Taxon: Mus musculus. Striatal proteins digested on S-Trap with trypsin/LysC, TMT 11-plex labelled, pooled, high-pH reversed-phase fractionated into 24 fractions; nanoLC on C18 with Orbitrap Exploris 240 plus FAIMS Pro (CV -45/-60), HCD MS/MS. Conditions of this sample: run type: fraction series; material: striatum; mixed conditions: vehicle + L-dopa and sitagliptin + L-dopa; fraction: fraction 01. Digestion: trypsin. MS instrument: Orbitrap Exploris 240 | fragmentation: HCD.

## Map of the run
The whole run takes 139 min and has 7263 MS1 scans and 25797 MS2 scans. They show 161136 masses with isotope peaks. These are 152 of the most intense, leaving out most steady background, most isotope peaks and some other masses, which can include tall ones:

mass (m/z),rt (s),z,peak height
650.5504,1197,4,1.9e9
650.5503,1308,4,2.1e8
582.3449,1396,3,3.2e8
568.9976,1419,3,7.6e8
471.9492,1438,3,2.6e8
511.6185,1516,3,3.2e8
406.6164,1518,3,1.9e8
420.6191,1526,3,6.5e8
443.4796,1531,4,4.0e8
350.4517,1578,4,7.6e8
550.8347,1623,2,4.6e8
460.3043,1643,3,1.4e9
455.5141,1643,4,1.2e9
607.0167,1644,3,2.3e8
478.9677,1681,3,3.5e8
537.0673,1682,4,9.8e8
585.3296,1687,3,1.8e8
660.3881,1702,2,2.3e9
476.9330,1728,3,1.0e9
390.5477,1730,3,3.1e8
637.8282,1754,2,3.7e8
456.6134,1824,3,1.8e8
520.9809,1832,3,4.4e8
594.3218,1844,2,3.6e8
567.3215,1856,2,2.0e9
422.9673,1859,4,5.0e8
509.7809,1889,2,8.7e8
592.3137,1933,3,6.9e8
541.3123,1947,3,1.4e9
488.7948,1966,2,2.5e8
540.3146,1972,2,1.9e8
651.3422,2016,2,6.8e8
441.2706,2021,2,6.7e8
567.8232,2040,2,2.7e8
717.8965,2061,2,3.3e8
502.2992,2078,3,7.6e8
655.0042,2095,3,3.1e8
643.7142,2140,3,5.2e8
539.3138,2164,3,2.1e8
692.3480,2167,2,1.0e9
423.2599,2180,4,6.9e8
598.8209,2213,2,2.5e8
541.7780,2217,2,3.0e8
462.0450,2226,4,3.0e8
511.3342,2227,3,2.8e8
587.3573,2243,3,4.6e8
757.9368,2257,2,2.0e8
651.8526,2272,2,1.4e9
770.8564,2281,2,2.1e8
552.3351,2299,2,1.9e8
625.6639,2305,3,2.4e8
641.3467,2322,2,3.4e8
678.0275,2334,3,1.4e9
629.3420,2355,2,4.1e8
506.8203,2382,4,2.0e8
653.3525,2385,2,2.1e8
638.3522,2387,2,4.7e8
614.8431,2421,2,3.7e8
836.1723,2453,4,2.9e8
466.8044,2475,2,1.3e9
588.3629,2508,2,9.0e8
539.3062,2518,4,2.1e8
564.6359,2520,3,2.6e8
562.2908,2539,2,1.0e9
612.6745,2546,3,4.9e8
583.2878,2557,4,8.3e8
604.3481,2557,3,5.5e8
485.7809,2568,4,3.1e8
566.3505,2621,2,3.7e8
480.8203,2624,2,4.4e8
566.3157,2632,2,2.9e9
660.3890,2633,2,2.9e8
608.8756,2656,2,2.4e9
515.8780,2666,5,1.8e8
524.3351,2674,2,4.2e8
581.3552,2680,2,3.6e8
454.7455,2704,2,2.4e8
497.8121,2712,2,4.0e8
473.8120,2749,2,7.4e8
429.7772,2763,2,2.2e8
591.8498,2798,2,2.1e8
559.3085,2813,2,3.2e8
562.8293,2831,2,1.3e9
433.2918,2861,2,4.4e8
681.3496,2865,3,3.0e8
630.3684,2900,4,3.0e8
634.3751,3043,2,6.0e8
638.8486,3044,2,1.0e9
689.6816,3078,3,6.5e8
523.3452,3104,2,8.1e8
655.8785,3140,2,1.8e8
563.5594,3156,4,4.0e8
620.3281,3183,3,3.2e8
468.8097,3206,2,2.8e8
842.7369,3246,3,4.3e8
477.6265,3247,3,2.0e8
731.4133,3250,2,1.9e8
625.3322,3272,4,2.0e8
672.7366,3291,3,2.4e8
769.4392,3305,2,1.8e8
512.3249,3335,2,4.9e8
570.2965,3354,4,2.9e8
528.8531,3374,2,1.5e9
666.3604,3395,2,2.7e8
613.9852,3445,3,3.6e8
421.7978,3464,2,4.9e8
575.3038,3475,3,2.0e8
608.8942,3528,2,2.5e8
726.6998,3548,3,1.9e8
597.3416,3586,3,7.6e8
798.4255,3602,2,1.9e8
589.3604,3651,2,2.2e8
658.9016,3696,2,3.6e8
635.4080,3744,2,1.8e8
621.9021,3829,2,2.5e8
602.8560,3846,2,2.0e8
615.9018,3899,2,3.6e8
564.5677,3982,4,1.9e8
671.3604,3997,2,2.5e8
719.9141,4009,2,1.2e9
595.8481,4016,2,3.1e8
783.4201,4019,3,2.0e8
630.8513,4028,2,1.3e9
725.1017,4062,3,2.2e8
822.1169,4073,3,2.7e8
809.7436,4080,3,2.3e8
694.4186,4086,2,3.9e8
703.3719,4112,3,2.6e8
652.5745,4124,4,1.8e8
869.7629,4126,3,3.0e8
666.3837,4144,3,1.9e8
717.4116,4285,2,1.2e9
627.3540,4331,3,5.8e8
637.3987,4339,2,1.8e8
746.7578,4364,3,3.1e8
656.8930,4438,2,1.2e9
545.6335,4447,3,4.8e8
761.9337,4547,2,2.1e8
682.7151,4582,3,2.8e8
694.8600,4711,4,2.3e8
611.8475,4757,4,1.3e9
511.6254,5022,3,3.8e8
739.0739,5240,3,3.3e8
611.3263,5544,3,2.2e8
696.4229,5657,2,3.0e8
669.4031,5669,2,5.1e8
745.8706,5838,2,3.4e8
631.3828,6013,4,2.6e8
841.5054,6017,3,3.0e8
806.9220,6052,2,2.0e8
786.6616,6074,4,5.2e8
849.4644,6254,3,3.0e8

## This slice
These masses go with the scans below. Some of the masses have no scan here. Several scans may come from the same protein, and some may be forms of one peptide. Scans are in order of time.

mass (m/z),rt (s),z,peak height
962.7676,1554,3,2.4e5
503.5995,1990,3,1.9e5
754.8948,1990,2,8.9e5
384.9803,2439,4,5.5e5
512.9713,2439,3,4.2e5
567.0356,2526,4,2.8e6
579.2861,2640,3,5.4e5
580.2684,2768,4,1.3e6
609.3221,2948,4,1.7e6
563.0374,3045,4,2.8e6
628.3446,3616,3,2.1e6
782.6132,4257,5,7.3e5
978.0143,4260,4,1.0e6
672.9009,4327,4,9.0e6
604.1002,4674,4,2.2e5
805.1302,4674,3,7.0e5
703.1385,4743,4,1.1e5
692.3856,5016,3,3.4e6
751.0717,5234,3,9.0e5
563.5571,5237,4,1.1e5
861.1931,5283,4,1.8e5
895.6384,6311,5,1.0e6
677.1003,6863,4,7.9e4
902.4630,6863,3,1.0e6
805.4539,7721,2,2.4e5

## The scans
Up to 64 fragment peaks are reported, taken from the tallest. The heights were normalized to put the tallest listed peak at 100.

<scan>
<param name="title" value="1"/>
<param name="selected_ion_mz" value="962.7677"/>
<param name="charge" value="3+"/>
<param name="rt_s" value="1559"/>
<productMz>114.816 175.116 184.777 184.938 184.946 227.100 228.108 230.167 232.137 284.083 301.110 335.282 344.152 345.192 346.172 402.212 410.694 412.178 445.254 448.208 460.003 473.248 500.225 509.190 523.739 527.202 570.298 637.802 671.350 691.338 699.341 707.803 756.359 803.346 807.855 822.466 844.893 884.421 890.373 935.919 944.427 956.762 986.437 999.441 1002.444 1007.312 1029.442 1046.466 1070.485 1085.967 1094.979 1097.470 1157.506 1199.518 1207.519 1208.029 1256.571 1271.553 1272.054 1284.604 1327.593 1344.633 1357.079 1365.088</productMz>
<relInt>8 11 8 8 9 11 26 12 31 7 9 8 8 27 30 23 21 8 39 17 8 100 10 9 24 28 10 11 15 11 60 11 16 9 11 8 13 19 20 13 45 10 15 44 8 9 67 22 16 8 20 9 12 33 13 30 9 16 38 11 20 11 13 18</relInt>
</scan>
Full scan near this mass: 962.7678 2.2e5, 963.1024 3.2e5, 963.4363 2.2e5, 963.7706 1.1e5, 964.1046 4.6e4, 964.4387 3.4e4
Fragment annotation: y1 175.116, y2 232.137, y4 448.208, y6 691.338, y6++ 346.172, y7++ 410.694, y9 1046.466, y9++ 523.739, y12 1344.633, y17++ 944.427, y22++ 1207.519, y24++ 1271.553, b1 345.192, b2 402.212, b3 473.248, b4 570.298, b5 699.341, b6 756.359, b7 884.421, b8 999.441, b9 1070.485, b10 1199.518, y3-NH3 344.152, y7-NH3 803.346, y9-NH3 1029.442, y10-NH3 1157.506, y11-NH3 1256.571, y12-NH3 1327.593, y17-NH3++ 935.919, y20-NH3++ 1085.967, a3 445.254, a5 671.350, precursor-H2O+++ 956.762, internal PE 227.100, internal GQD 301.110, internal PEGQ 412.178, internal PEGQD 527.202, whole tag 230.167, y22++ iso1 1208.029, y24++ iso1 1272.054
Putative peptide: (+229.16)-DGAPEGQDAENTQAVQPEESRSEGR
Assignment confidence: near certain

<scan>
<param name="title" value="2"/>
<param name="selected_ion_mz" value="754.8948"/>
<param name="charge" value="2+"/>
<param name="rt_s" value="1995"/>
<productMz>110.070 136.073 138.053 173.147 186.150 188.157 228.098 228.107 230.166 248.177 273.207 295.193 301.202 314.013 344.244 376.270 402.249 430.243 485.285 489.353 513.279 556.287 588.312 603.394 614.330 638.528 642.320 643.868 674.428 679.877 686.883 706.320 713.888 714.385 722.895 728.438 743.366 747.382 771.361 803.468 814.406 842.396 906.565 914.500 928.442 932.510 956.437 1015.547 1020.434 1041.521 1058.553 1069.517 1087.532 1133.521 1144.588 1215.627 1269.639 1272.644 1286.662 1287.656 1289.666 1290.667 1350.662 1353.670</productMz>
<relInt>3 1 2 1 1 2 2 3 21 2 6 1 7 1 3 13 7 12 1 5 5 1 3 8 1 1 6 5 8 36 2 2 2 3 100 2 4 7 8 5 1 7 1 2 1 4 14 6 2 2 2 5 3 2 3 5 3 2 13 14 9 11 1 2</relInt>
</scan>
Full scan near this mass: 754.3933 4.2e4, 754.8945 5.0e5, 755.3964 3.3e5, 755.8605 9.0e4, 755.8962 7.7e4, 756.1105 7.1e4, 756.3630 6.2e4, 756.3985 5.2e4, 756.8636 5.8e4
Fragment annotation: y1 376.270, y2 489.353, y3 603.394, y4 674.428, y5 803.468, y6 932.510, b1 301.202, b2 430.243, b4 706.320, b7 1020.434, b8 1133.521, y6-H2O 914.500, y7-CH4SO 1015.547, y8-CH4SO 1144.588, b3-CH4SO 513.279, b4-CH4SO 642.320, b5-CH4SO 771.361, b6-CH4SO 842.396, b7-CH4SO 956.437, b8-CH4SO 1069.517, a1 273.207, a2 402.249, precursor-CH4SO++ 722.895, whole tag 230.166
Putative peptide: (+229.16)-AEM(+15.99)EEANIK(+229.16)
Assignment confidence: near certain

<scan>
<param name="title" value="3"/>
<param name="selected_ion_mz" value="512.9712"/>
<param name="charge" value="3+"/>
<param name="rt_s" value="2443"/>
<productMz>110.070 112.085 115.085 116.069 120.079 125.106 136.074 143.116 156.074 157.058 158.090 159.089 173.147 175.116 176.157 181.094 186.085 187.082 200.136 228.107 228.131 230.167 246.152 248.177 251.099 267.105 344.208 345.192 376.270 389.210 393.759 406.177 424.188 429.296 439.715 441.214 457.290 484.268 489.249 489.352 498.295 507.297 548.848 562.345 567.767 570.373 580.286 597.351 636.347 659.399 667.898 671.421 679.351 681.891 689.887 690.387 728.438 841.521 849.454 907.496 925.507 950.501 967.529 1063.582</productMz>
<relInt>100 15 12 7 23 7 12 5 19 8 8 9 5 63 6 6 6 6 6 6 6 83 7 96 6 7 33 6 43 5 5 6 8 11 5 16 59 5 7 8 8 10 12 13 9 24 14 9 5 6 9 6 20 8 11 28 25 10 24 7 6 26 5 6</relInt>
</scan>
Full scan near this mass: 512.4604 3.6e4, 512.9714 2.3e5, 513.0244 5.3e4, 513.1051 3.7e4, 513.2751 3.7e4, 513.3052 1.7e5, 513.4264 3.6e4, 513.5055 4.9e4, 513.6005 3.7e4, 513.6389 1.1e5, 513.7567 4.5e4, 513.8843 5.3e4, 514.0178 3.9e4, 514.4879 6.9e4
Fragment annotation: y1 175.116, y3 441.214, y8 967.529, y8++ 484.268, y10++ 597.351, b1 344.208, b2 457.290, b3 570.373, b4 671.421, b5 728.438, b6 841.521, b8++ 548.848, b10++ 681.891, y1-NH3 158.090, y3-NH3 424.188, y4-NH3 580.286, y5-NH3 679.351, y7-NH3 849.454, y8-NH3 950.501, y9-NH3 1063.582, a2 429.296, precursor-NH3+++ 507.297, internal HE 267.105, Imm-H 110.070, Imm-R-NH3 112.085, whole tag 230.167
Putative peptide: (+229.16)-NLLTGLVRHER
Assignment confidence: near certain

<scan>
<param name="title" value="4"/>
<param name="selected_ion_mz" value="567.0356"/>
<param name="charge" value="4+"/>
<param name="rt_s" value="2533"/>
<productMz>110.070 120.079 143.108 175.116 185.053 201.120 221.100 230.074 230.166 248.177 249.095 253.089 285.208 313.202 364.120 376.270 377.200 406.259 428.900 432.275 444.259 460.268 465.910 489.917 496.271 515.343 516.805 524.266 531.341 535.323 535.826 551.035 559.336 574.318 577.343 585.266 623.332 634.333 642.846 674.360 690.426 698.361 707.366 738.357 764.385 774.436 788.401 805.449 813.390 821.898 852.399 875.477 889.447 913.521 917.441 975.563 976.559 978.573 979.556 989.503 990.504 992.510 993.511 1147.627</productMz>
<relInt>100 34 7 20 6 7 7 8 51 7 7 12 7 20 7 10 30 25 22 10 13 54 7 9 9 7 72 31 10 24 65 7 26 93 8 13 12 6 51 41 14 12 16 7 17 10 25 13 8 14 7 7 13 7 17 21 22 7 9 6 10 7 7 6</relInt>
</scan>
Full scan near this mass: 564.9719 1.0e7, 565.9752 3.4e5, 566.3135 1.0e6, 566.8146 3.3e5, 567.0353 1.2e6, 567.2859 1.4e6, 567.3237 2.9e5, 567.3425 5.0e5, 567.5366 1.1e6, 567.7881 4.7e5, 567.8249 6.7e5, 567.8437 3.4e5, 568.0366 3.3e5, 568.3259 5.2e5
Fragment annotation: y1 175.116, y5++ 460.268, y6++ 516.805, y7 1147.627, y7++ 574.318, y8++ 642.846, y8+++ 428.900, y9++ 707.366, y10++ 764.385, y11++ 821.898, b1 377.200, b2 524.266, b3 623.332, b4 738.357, b5 852.399, y2-NH3 515.343, y4-NH3 774.436, y8-NH3++ 634.333, y9-H2O++ 698.361, y11-NH3++ 813.390, b3-CH4SO 559.336, b4-CH4SO 674.360, b5-CH4SO 788.401, b6-CH4SO 917.441, a2 496.271, precursor-CH4SO++++ 551.035, internal N(+0.98)N 230.074, internal HD 253.089, Imm-H 110.070, Imm-F 120.079, whole tag 230.166
Putative peptide: (+229.16)-M(+15.99)FVN(+0.98)NEHDLQVC(+57.02)K(+229.16)R
Assignment confidence: near certain

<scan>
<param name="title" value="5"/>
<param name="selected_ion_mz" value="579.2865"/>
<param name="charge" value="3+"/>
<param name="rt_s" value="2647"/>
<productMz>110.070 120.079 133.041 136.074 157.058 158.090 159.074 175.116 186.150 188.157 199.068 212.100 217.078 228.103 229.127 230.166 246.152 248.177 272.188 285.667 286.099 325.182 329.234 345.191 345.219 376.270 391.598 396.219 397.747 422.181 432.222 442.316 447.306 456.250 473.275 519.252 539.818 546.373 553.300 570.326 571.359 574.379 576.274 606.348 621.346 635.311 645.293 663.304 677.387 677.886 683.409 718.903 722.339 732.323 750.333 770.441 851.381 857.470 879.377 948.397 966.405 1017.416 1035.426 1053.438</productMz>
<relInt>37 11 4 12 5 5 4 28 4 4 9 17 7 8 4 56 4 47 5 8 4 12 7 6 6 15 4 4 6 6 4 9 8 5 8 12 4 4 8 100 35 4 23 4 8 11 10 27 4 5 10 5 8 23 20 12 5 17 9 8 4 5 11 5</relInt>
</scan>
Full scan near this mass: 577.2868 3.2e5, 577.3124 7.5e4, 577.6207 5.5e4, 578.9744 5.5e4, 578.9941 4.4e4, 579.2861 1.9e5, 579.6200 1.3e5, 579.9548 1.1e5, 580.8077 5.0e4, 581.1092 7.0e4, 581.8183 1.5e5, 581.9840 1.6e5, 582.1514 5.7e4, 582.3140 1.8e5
Fragment annotation: y1 175.116, y2 246.152, y4 473.275, y5 570.326, y5++ 285.667, y6 683.409, y7 770.441, y8 857.470, b1 345.191, b2 432.222, b3 519.252, b4 576.274, b5 663.304, b6 750.333, b7 879.377, b8 966.405, b9 1053.438, y1-NH3 158.090, y2-NH3 229.127, y4-NH3 456.250, y5-NH3 553.300, b5-H2O 645.293, b6-H2O 732.323, b8-H2O 948.397, b9-H2O 1035.426, a5 635.311, a6 722.339, a7 851.381, internal SE-H2O 199.068, internal PN 212.100, internal SE 217.078, internal LPN 325.182, internal PNLA 396.219, whole tag 230.166
Putative peptide: (+229.16)-N(+0.98)SSGSSESSLPNLAR
Assignment confidence: near certain

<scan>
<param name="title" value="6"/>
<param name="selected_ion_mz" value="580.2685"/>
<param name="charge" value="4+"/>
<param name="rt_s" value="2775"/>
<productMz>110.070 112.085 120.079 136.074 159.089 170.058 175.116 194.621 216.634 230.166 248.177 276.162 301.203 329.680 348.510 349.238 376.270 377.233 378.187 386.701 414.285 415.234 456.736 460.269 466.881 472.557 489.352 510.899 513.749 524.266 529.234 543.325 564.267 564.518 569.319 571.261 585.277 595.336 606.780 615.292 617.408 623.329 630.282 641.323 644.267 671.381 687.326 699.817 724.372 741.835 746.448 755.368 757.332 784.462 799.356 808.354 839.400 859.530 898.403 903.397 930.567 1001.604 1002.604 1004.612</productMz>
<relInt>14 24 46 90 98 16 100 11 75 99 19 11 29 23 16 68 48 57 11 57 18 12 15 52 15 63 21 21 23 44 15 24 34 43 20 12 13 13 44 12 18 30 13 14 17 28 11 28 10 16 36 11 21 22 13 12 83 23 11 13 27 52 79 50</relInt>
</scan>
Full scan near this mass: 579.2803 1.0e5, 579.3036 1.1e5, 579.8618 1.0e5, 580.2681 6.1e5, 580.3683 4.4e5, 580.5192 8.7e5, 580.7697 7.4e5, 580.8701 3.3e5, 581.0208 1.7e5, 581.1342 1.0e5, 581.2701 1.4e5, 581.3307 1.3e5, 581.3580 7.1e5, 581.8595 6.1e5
Fragment annotation: y1 175.116, y3++ 216.634, y5++ 329.680, y6++ 386.701, y8+++ 348.510, y10++ 615.292, y11+++ 472.557, y12+++ 510.899, b1 377.233, b2 524.266, b3 687.326, b5 903.397, y3-NH3 415.234, y5-NH3 641.323, y6-NH3 755.368, y6-NH3++ 378.187, y8-NH3++ 513.749, y9-NH3++ 571.261, y10-NH3++ 606.780, y11-NH3++ 699.817, y12-NH3++ 757.332, b2-CH4SO 460.269, b3-CH4SO 623.329, b4-CH4SO 724.372, b5-CH4SO 839.400, a1 349.238, precursor-CH4SO++++ 564.267, Imm-R-NH3 112.085, Imm-F 120.079, Imm-Y 136.074, Imm-W 159.089, whole tag 230.166, precursor-CH4SO++++ iso1 564.518
Putative peptide: (+229.16)-FM(+15.99)YTDWADRDNPETRR
Assignment confidence: near certain

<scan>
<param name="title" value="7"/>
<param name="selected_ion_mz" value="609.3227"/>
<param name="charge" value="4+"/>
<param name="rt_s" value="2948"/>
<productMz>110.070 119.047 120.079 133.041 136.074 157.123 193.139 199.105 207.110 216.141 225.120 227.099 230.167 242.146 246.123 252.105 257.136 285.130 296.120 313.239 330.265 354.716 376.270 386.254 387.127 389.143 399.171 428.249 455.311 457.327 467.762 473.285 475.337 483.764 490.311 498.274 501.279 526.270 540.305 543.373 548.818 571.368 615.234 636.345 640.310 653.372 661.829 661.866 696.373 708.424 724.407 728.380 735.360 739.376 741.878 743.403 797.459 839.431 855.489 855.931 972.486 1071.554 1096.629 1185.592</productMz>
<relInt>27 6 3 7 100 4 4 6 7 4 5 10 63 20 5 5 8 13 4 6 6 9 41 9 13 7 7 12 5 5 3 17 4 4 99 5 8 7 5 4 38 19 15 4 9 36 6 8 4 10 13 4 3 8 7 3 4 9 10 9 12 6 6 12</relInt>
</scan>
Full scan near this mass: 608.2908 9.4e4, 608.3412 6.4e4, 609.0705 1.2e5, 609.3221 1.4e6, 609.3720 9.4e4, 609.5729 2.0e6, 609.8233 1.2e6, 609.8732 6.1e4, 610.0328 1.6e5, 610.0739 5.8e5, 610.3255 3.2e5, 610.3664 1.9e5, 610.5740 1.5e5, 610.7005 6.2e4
Fragment annotation: y1 376.270, y2 490.311, y3 653.372, y4 724.407, y5 839.431, b2 242.146, b4 526.270, b5 640.310, b6 739.376, b7 1096.629, b7++ 548.818, b9++ 661.866, b10++ 741.878, b12++ 855.931, y2-NH3 473.285, y3-NH3 636.345, b2-NH3 225.120, b7-NH3++ 540.305, a4 498.274, internal PE-CO 199.105, internal PE 227.099, internal HN 252.105, internal FH-CO 257.136, internal FH 285.130, internal PEC(+57.02) 387.127, internal C(+57.02)LD 389.143, internal FHN 399.171, internal K(+229.16)P 455.311, internal VK(+229.16) 457.327, internal NVK(+229.16) 571.368, internal PEC(+57.02)LD 615.234, internal HNVK(+229.16) 708.424, Imm-H 110.070, Imm-F 120.079, Imm-C(cam) 133.041, Imm-Y 136.074, whole tag 230.167
Putative peptide: LQFHNVK(+229.16)PEC(+57.02)LDAYNK(+229.16)
Assignment confidence: near certain

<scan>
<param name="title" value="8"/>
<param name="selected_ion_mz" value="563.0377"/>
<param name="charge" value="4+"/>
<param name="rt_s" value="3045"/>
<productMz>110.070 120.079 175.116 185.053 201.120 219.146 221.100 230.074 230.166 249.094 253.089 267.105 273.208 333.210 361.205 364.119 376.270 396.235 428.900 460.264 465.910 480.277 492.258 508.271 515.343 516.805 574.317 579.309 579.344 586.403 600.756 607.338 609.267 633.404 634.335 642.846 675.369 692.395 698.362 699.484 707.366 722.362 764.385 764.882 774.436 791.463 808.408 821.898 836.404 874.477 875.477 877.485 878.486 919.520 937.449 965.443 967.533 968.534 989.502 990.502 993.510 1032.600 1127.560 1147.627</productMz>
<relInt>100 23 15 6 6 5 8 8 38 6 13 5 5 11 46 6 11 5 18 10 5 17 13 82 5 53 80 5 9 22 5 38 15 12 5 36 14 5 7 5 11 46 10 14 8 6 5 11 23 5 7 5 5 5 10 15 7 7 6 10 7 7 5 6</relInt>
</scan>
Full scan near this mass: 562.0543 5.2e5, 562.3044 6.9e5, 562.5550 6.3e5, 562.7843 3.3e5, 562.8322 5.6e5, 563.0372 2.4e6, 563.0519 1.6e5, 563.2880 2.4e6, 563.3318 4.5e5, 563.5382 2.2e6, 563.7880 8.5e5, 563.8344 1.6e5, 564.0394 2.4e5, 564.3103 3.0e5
Compared with scan 4, this peptide measures about 15.99 Da lighter. The peaks in common include scan 4's y6++, y7, y7++, y8++, y8+++, y9++, y10++ and y11++. Moved by the same mass: that scan's b1 to 361.205, b2 to 508.271, b3 to 607.338, b4 to 722.362, b5 to 836.404.
Fragment annotation: y1 175.116, y3 692.395, y4 791.463, y4++ 396.235, y5 919.520, y5++ 460.264, y6 1032.600, y6++ 516.805, y7 1147.627, y7++ 574.317, y8++ 642.846, y8+++ 428.900, y9++ 707.366, y10++ 764.385, y11++ 821.898, b1 361.205, b2 508.271, b3 607.338, b4 722.362, b5 836.404, b6 965.443, b8++ 609.267, y2-NH3 515.343, y3-NH3 675.369, y4-NH3 774.436, y8-NH3++ 634.335, y9-H2O++ 698.362, b8-NH3++ 600.756, a1 333.210, a2 480.277, a3 579.344, a5 808.408, a6 937.449, internal N(+0.98)N 230.074, internal EH-H2O 249.094, internal HD 253.089, internal EH 267.105, Imm-H 110.070, Imm-F 120.079, whole tag 230.166, y10++ iso1 764.882
Putative peptide: (+229.16)-MFVN(+0.98)NEHDLQVC(+57.02)K(+229.16)R
Assignment confidence: very likely
Other contenders: (+229.16)-MFVNN(+0.98)EHDLQVC(+57.02)K(+229.16)R (long shot)

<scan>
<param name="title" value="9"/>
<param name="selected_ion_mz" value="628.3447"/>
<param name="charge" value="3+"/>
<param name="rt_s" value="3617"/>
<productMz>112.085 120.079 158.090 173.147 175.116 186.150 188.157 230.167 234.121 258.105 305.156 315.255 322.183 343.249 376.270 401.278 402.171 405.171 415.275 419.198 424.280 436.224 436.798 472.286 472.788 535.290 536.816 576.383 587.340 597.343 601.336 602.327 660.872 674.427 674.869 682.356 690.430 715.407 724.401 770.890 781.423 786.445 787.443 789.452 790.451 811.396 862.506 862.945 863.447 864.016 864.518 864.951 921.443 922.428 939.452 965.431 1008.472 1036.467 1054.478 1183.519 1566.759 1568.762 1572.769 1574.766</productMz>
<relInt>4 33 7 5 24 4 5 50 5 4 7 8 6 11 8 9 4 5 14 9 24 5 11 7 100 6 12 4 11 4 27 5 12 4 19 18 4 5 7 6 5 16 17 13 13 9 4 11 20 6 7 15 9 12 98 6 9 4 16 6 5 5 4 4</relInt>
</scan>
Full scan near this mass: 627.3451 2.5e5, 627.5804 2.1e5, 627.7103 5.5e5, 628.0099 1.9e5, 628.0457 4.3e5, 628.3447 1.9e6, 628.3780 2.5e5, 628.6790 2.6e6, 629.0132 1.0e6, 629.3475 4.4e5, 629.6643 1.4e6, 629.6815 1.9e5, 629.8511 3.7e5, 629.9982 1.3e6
Fragment annotation: y1 175.116, y2 322.183, y3 436.224, y4 535.290, y5 682.356, y6 811.396, y7 939.452, y8 1054.478, y9 1183.519, y10++ 770.890, b1 343.249, b3++ 415.275, b4++ 472.788, b5++ 536.816, b6++ 601.336, b7++ 674.869, b8++ 724.401, b9++ 781.423, y1-NH3 158.090, y2-NH3 305.156, y3-NH3 419.198, y7-H2O 921.443, y7-NH3 922.428, y8-H2O 1036.467, a1 315.255, internal QE 258.105, internal QEF 405.171, internal K(+229.16)EN(+0.98) 602.327, Imm-R-NH3 112.085, Imm-F 120.079, whole tag 230.167
Putative peptide: (+229.16)-LK(+229.16)EN(+0.98)QEFVNFR
Assignment confidence: near certain

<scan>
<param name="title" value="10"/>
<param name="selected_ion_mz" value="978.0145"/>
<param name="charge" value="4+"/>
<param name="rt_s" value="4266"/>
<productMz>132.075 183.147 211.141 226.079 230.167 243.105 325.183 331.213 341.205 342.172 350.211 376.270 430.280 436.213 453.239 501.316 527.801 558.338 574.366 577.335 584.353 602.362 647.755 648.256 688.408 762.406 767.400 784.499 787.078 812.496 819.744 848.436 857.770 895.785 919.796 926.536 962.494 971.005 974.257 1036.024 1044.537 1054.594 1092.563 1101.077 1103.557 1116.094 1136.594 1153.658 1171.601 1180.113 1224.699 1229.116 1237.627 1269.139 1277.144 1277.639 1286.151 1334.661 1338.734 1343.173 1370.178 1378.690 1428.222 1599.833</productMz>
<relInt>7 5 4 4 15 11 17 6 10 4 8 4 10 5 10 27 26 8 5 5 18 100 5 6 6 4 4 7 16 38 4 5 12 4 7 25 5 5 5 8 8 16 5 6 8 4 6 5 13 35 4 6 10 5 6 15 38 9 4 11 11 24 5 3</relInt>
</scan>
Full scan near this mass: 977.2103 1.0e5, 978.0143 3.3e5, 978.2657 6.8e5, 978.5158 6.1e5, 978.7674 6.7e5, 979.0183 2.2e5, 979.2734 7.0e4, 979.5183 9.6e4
Fragment annotation: y4 762.406, y11 1599.833, y15++ 971.005, y16++ 1044.537, y17++ 1101.077, y18++ 1136.594, y19++ 1180.113, y19+++ 787.078, y20++ 1237.627, y21++ 1286.151, y21+++ 857.770, y22++ 1343.173, y22+++ 895.785, y23++ 1378.690, y24++ 1428.222, b1 331.213, b2 430.280, b3 501.316, b4 602.362, b6 812.496, b7 926.536, b8 1054.594, b9 1153.658, b10 1224.699, b11 1338.734, y15-NH3++ 962.494, y16-NH3++ 1036.024, y17-NH3++ 1092.563, y19-NH3++ 1171.601, y20-NH3++ 1229.116, y21-H2O++ 1277.144, y21-NH3++ 1277.639, y22-NH3++ 1334.661, y23-NH3++ 1370.178, b4-H2O 584.353, a4 574.366, a6 784.499, internal PL-CO 183.147, internal PL 211.141, internal NQ 243.105, internal PLN 325.183, internal NQV 342.172, internal PLNQ 453.239, whole tag 230.167
Putative peptide: (+229.16)-TVATPLNQVANPN(+0.98)SAIFGGARPREEVVQK(+229.16)EQE
Assignment confidence: near certain

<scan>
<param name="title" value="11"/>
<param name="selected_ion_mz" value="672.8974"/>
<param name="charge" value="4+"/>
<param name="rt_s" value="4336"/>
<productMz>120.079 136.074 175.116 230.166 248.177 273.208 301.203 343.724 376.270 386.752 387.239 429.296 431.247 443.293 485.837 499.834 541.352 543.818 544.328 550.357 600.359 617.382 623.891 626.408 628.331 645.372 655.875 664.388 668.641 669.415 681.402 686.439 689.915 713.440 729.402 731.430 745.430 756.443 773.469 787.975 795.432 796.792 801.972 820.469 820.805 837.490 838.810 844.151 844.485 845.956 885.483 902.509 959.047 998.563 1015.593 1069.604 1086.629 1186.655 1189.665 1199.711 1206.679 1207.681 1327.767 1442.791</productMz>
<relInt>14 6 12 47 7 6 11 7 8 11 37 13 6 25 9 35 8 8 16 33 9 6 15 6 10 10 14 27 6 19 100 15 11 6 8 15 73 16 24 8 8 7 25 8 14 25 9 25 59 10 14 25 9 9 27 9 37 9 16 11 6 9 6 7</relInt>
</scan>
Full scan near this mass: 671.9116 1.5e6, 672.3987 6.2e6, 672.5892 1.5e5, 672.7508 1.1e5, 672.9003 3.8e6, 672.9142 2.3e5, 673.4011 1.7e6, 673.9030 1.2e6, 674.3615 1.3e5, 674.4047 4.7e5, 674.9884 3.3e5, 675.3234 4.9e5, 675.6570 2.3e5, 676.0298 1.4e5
Fragment annotation: y1 175.116, y4 686.439, y4++ 343.724, y5 773.469, y5++ 387.239, y6 902.509, y7 1015.593, y8 1086.629, y8++ 543.818, y9 1199.711, y9++ 600.359, y10 1327.767, y10++ 664.388, y11 1442.791, y12++ 795.432, y13++ 845.956, y15++ 959.047, y18+++ 796.792, b1 301.203, b4++ 386.752, b5++ 443.293, b6++ 499.834, b7++ 550.357, b8++ 623.891, b9++ 681.402, b10++ 745.430, b11++ 801.972, b12++ 837.490, y4-NH3 669.415, y5-NH3 756.443, y6-NH3 885.483, y7-NH3 998.563, y8-NH3 1069.604, y10-NH3++ 655.875, b7-H2O++ 541.352, a1 273.208, precursor-NH3++++ 668.641, Imm-F 120.079, whole tag 230.166
Putative peptide: (+229.16)-AGGK(+229.16)ILTFDQLALESPK(+229.16)GR
Assignment confidence: near certain

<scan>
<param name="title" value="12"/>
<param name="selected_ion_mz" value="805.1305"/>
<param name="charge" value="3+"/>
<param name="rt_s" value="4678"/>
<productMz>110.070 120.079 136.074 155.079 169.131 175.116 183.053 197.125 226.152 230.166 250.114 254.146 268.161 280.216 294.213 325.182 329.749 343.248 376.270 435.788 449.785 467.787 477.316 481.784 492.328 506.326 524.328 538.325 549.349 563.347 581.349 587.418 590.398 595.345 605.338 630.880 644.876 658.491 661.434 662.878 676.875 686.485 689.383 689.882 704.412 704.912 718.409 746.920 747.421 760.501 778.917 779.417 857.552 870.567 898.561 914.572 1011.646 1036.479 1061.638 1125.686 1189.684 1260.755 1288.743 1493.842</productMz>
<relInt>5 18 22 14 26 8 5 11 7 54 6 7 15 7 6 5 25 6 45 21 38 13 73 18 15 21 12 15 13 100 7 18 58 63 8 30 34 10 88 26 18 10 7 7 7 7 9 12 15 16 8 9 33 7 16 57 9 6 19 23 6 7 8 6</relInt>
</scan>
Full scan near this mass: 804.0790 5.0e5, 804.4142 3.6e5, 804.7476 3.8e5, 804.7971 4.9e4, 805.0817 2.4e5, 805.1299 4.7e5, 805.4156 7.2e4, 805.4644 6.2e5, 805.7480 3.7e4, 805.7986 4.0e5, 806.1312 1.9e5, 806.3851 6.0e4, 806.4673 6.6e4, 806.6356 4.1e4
Fragment annotation: y1 376.270, y2 477.316, y3 590.398, y4 661.434, y5 760.501, y6 857.552, y7 914.572, y8 1061.638, b1 587.418, b1++ 294.213, b2 686.485, b4++ 481.784, b5++ 538.325, b6 1189.684, b6++ 595.345, b7++ 676.875, b9++ 778.917, b4-CH4SO 898.561, b5-CH4SO 1011.646, b6-CH4SO 1125.686, b7-CH4SO 1288.743, a2 658.491, internal GP 155.079, internal PV-CO 169.131, internal PV 197.125, internal GPV 254.146, internal PVA 268.161, internal GPVA 325.182, Imm-F 120.079, Imm-Y 136.074, whole tag 230.166, b9++ iso1 779.417
Putative peptide: (+229.16)-K(+229.16)VM(+15.99)EINYFGPVALTK(+229.16)
Assignment confidence: near certain

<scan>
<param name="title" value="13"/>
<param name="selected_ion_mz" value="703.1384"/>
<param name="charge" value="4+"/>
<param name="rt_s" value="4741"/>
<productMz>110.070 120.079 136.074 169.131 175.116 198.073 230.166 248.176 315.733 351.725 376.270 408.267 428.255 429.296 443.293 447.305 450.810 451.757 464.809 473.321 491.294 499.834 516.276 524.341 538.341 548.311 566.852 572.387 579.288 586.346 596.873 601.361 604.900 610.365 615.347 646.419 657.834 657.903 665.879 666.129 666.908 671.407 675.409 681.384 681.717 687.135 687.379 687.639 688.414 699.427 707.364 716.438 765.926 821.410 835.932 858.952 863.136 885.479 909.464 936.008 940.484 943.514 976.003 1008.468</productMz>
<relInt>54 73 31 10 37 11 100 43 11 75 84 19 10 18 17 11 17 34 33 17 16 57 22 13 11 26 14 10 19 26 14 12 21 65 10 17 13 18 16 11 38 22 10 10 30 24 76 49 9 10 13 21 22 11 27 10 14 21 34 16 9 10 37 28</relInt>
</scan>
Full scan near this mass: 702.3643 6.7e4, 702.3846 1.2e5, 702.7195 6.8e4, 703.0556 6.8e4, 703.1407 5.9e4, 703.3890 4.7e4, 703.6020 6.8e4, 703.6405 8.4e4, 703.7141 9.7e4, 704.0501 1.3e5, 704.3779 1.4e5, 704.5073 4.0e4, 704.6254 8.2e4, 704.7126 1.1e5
Fragment annotation: y1 175.116, y4 548.311, y7++ 451.757, y8++ 516.276, b2++ 351.725, b3++ 408.267, b4++ 464.809, b5++ 538.341, b6++ 566.852, b7++ 610.365, b8++ 666.908, b9++ 716.438, y5-NH3 687.379, y7-NH3 885.479, b7-H2O++ 601.361, b8-H2O++ 657.903, precursor-CH4SO++++ 687.135, Imm-F 120.079, Imm-Y 136.074, whole tag 230.166
Putative peptide: (+229.16)-K(+229.16)DLLFGSIVAM(+15.99)EEPTRPIYR
Assignment confidence: near certain

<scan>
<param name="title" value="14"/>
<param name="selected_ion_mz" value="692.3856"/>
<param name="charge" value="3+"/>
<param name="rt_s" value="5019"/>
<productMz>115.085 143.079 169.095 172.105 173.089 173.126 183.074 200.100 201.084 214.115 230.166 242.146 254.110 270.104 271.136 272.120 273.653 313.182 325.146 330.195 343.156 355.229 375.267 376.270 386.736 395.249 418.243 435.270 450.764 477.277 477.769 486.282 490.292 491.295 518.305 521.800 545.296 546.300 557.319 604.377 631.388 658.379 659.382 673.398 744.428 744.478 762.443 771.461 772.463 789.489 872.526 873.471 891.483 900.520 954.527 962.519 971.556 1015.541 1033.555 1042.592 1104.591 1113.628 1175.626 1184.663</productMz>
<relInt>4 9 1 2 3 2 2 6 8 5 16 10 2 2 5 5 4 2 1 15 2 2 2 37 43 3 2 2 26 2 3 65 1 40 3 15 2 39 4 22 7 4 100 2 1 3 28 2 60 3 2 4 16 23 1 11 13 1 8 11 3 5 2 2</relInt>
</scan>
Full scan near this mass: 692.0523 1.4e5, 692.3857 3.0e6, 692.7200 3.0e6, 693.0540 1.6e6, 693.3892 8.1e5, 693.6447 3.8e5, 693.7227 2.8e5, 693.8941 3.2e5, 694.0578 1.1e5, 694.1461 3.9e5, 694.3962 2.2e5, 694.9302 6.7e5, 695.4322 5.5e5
Fragment annotation: y1 376.270, y2 491.295, y3 604.377, y5 762.443, y6 891.483, y7 962.519, y8 1033.555, y9 1104.591, y10 1175.626, b2 418.243, b3 546.300, b4 659.382, b5 772.463, b6 900.520, b7 971.556, b8 1042.592, b9 1113.628, b10 1184.663, y4-H2O 673.398, y5-H2O 744.428, y6-H2O 873.471, y8-H2O 1015.541, b7-NH3 954.527, a3 518.305, a4 631.388, a6 872.526, internal AA-CO 115.085, internal AA 143.079, internal QA-CO 172.105, internal AE-CO 173.089, internal AE-H2O 183.074, internal QA 200.100, internal AE 201.084, internal AAA 214.115, internal QL 242.146, internal AAE-H2O 254.110, internal QAA 271.136, internal AAE 272.120, internal LQA 313.182, internal AAAE 343.156, internal QLL 355.229, whole tag 230.166
Putative peptide: (+229.16)-STQLLQAAAAEASLN(+0.98)K(+229.16)
Assignment confidence: near certain

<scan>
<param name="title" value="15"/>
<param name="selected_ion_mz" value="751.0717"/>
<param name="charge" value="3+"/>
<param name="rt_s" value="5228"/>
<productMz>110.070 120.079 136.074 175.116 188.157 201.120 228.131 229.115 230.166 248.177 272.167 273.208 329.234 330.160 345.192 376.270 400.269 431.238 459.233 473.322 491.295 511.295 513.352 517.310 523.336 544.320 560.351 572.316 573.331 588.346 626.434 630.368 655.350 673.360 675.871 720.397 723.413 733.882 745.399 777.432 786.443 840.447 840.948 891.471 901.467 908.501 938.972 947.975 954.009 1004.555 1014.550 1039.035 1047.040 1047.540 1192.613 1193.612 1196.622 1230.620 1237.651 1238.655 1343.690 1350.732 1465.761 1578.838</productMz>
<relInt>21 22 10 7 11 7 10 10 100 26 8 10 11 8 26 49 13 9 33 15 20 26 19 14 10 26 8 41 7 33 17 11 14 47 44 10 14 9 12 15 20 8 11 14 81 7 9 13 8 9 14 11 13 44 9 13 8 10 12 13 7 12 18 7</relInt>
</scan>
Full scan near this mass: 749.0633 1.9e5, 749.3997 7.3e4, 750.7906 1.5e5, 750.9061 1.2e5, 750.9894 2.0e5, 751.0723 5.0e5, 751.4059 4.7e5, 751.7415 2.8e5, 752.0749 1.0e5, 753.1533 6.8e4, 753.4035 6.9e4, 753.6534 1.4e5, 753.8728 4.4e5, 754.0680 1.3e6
Fragment annotation: y1 376.270, y2 491.295, y5 908.501, y6++ 511.295, y8 1237.651, y9 1350.732, y9++ 675.871, y10 1465.761, y11 1578.838, y12++ 840.447, y14++ 954.009, b1 345.192, b2 459.233, b3 572.316, b4 673.360, b5 786.443, b6 901.467, b7 1014.550, b9 1230.620, y3-NH3 630.368, y4-NH3 777.432, y5-NH3 891.471, y6-NH3 1004.555, b4-H2O 655.350, a2 431.238, a3 544.320, precursor-NH3+++ 745.399, internal LS 201.120, internal NL 228.131, internal ID 229.115, internal TID 330.160, Imm-F 120.079, whole tag 230.166, y12++ iso1 840.948, y8 iso1 1238.655
Putative peptide: (+229.16)-DNLTIDLSELNFRDK(+229.16)
Assignment confidence: near certain

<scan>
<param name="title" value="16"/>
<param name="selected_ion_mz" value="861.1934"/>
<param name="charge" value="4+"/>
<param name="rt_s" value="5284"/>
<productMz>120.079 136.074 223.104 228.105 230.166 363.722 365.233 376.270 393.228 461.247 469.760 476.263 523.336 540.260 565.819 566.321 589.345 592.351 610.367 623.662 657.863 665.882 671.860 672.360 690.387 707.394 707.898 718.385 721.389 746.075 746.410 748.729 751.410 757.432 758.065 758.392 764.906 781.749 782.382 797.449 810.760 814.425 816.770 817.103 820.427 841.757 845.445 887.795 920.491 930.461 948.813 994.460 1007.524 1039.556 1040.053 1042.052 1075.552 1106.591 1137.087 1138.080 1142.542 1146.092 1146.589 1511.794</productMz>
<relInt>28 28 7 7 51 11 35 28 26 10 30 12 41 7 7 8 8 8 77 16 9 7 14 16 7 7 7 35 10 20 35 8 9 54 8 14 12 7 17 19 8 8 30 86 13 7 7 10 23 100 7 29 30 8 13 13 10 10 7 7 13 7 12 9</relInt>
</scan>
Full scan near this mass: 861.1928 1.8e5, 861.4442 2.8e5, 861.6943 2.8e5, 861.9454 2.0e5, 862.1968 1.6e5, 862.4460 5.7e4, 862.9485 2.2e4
Fragment annotation: y1 376.270, y2 523.336, y3 610.367, y4 757.432, y5 920.491, y6 1007.524, y7 1106.591, y14+++ 746.075, y16+++ 816.770, b1 393.228, b2 540.260, b4 782.382, b6 994.460, y3-H2O 592.351, b2-CH4SO 476.263, b3-CH4SO 589.345, b4-CH4SO 718.385, b6-CH4SO 930.461, b8-CH4SO 1142.542, a1 365.233, Imm-F 120.079, Imm-Y 136.074, whole tag 230.166, y14+++ iso1 746.410, y16+++ iso1 817.103
Putative peptide: (+229.16)-YM(+15.99)LEPDPDK(+229.16)RPDIYQVSYFSFK(+229.16)
Assignment confidence: near certain

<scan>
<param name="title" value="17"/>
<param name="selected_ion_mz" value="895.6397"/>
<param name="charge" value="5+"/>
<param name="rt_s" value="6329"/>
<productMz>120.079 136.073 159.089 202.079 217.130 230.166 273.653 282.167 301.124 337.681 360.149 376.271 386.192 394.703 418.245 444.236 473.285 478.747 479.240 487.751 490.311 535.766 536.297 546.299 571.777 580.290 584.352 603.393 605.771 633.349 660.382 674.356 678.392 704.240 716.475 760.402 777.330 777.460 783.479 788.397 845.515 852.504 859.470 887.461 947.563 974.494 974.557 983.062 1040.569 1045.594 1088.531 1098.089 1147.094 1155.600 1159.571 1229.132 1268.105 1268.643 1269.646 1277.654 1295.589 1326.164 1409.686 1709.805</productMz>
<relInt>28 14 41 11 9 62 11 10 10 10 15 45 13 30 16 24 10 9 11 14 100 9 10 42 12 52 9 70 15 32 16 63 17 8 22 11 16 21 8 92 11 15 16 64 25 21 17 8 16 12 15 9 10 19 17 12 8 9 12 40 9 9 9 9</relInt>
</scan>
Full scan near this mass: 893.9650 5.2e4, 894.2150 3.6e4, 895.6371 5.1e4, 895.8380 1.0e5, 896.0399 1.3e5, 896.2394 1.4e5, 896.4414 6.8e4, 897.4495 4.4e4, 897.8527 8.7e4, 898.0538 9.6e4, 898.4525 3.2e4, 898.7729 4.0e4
Fragment annotation: y1 376.271, y2 490.311, y3 603.393, y4 716.475, y5 845.515, y6 974.557, y7 1045.594, y11++ 852.504, y13++ 983.062, y14++ 1040.569, y15++ 1098.089, y16++ 1155.600, y17++ 1229.132, y18++ 1277.654, b2 418.245, b3 546.299, b4 674.356, b5 788.397, b6 887.461, b7 974.494, b8 1088.531, b9 1159.571, y2-NH3 473.285, y16-NH3++ 1147.094, y18-H2O++ 1268.643, y19-NH3++ 1326.164, a5 760.402, a6 859.470, internal SN 202.079, internal WN 301.124, internal PFD 360.149, internal PFDDDN 704.240, Imm-F 120.079, Imm-W 159.089, whole tag 230.166
Putative peptide: (+229.16)-TSQQNVSNASEGSTWNPFDDDNFSK(+229.16)LTAEELLNK(+229.16)
Assignment confidence: near certain

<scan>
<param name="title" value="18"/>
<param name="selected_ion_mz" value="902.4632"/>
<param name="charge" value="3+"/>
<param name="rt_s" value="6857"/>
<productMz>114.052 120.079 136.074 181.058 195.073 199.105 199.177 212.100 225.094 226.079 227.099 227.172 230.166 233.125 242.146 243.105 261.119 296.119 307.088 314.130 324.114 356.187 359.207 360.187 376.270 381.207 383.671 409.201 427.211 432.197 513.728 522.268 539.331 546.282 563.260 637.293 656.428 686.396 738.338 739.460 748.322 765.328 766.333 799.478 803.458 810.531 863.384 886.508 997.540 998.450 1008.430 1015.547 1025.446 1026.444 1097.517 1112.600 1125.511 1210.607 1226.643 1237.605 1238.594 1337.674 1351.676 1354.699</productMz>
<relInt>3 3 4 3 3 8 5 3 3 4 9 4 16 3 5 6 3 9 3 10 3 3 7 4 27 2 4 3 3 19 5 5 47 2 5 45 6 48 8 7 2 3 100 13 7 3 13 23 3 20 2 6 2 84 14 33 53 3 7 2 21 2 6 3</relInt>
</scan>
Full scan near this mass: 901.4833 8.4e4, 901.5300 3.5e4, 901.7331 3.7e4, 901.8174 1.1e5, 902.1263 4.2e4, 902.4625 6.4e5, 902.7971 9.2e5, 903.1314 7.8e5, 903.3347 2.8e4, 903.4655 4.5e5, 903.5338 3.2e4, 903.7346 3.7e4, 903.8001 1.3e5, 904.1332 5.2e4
Fragment annotation: y1 376.270, y2 539.331, y3 686.396, y4 799.478, y5 886.508, y6 1015.547, y7 1112.600, y8 1226.643, y9 1354.699, b1 359.207, b2 522.268, b3 637.293, b4 766.333, b5 863.384, b6 1026.444, b7 1125.511, b8 1238.594, b9 1351.676, y6-H2O 997.540, y9-NH3 1337.674, b4-H2O 748.322, b6-H2O 1008.430, a4 738.338, a6 998.450, a7 1097.517, a8 1210.607, internal EP-CO 199.105, internal LL-CO 199.177, internal NP 212.100, internal EP 227.099, internal LL 227.172, internal PY-CO 233.125, internal LQ 242.146, internal QN 243.105, internal PY 261.119, internal PES-H2O 296.119, internal PES 314.130, internal LQN 356.187, internal PYV 360.187, internal PESL 427.211, Imm-F 120.079, Imm-Y 136.074, whole tag 230.166
Putative peptide: (+229.16)-EYDEPYVLLQNPESLFYK(+229.16)
Assignment confidence: near certain

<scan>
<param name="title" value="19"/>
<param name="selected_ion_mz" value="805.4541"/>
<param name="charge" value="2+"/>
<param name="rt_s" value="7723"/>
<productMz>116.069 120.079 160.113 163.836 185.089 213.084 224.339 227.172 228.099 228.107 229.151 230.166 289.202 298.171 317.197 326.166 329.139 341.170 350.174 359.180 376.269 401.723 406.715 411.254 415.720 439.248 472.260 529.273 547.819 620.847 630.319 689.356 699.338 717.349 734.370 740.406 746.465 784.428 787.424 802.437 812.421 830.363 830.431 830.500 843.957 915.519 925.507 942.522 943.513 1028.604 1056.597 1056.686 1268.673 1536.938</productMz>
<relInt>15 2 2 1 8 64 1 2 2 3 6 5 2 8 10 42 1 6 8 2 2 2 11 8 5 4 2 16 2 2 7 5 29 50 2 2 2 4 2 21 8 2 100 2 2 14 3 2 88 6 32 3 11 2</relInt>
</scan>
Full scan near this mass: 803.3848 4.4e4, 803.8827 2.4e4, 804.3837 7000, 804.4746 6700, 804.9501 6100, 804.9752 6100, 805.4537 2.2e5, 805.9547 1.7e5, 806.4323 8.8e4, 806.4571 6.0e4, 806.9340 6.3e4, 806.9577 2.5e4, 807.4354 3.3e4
Fragment annotation: y1 116.069, y2 229.151, b1 317.197, b3 529.273, b4 630.319, b5 717.349, b6 830.431, b7 943.513, b8 1056.597, b10 1268.673, y4-H2O 439.248, b5-H2O 699.338, b6-H2O 812.421, b7-H2O 925.507, a1 289.202, a5 689.356, a6 802.437, a7 915.519, a8 1028.604, internal PD-CO 185.089, internal PD 213.084, internal LL 227.172, internal LPD 326.166, whole tag 230.166
Putative peptide: (+229.16)-SPDTSLLLPDLLP
Assignment confidence: near certain

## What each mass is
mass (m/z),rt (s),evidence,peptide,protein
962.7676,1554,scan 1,(+229.16)-DGAPEGQDAENTQAVQPEESRSEGR,Abcc4
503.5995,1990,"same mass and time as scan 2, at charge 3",(+229.16)-AEM(+15.99)EEANIK(+229.16),Dhrs7b
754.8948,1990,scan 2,(+229.16)-AEM(+15.99)EEANIK(+229.16),Dhrs7b
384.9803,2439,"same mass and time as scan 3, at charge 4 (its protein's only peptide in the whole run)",(+229.16)-NLLTGLVRHER,Mrpl17 (rests on one peptide)
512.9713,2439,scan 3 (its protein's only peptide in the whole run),(+229.16)-NLLTGLVRHER,Mrpl17 (rests on one peptide)
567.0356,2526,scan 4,(+229.16)-M(+15.99)FVN(+0.98)NEHDLQVC(+57.02)K(+229.16)R,Aak1
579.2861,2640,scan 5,(+229.16)-N(+0.98)SSGSSESSLPNLAR,Aak1
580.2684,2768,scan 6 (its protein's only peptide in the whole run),(+229.16)-FM(+15.99)YTDWADRDNPETRR,Nlgn3 (rests on one peptide)
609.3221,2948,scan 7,LQFHNVK(+229.16)PEC(+57.02)LDAYNK(+229.16),Nipsnap2
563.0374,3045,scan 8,(+229.16)-MFVN(+0.98)NEHDLQVC(+57.02)K(+229.16)R (site uncertain),Aak1
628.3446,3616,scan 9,(+229.16)-LK(+229.16)EN(+0.98)QEFVNFR,Nipsnap2
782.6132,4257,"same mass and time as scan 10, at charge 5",(+229.16)-TVATPLNQVANPN(+0.98)SAIFGGARPREEVVQK(+229.16)EQE,Eif4h
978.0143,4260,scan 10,(+229.16)-TVATPLNQVANPN(+0.98)SAIFGGARPREEVVQK(+229.16)EQE,Eif4h
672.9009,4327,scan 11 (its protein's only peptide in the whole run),(+229.16)-AGGK(+229.16)ILTFDQLALESPK(+229.16)GR,Rpl18 (rests on one peptide)
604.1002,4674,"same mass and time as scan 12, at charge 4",(+229.16)-K(+229.16)VM(+15.99)EINYFGPVALTK(+229.16),Dhrs7b
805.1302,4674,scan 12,(+229.16)-K(+229.16)VM(+15.99)EINYFGPVALTK(+229.16),Dhrs7b
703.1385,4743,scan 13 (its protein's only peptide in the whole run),(+229.16)-K(+229.16)DLLFGSIVAM(+15.99)EEPTRPIYR,Cspg4 (rests on one peptide)
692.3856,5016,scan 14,(+229.16)-STQLLQAAAAEASLN(+0.98)K(+229.16),Aak1
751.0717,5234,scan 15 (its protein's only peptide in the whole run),(+229.16)-DNLTIDLSELNFRDK(+229.16),Togaram1 (rests on one peptide)
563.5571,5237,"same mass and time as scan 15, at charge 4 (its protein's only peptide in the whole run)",(+229.16)-DNLTIDLSELNFRDK(+229.16),Togaram1 (rests on one peptide)
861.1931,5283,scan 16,(+229.16)-YM(+15.99)LEPDPDK(+229.16)RPDIYQVSYFSFK(+229.16),Aak1
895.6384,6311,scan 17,(+229.16)-TSQQNVSNASEGSTWNPFDDDNFSK(+229.16)LTAEELLNK(+229.16),Aak1
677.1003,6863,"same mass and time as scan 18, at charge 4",(+229.16)-EYDEPYVLLQNPESLFYK(+229.16),Abcc4
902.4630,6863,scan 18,(+229.16)-EYDEPYVLLQNPESLFYK(+229.16),Abcc4
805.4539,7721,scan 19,(+229.16)-SPDTSLLLPDLLP,Aak1

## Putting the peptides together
- Scans 1 and 18: 2 peptides of ATP-binding cassette sub-family C member 4 (Abcc4, E9Q236). These scans cover residues 671-695 and 1254-1271 of its 1325 residues.
- Scans 2 and 12: 2 peptides of Dehydrogenase/reductase SDR family member 7B (Dhrs7b, Q99J47). These scans cover residues 159-173 and 221-229 of its 323 residues.
- Scans 4, 5, 8, 14, 16, 17 and 19: 6 peptides of AP2-associated protein kinase 1 (Aak1, Q3UHJ0). These scans cover residues 76-89, 292-313, 650-665, 679-712, 795-807 and 934-948 of its 959 residues.
- Scans 7 and 9: 2 peptides of Protein NipSnap homolog 2 (Nipsnap2, O55126). These scans cover residues 71-86 and 139-149 of its 281 residues.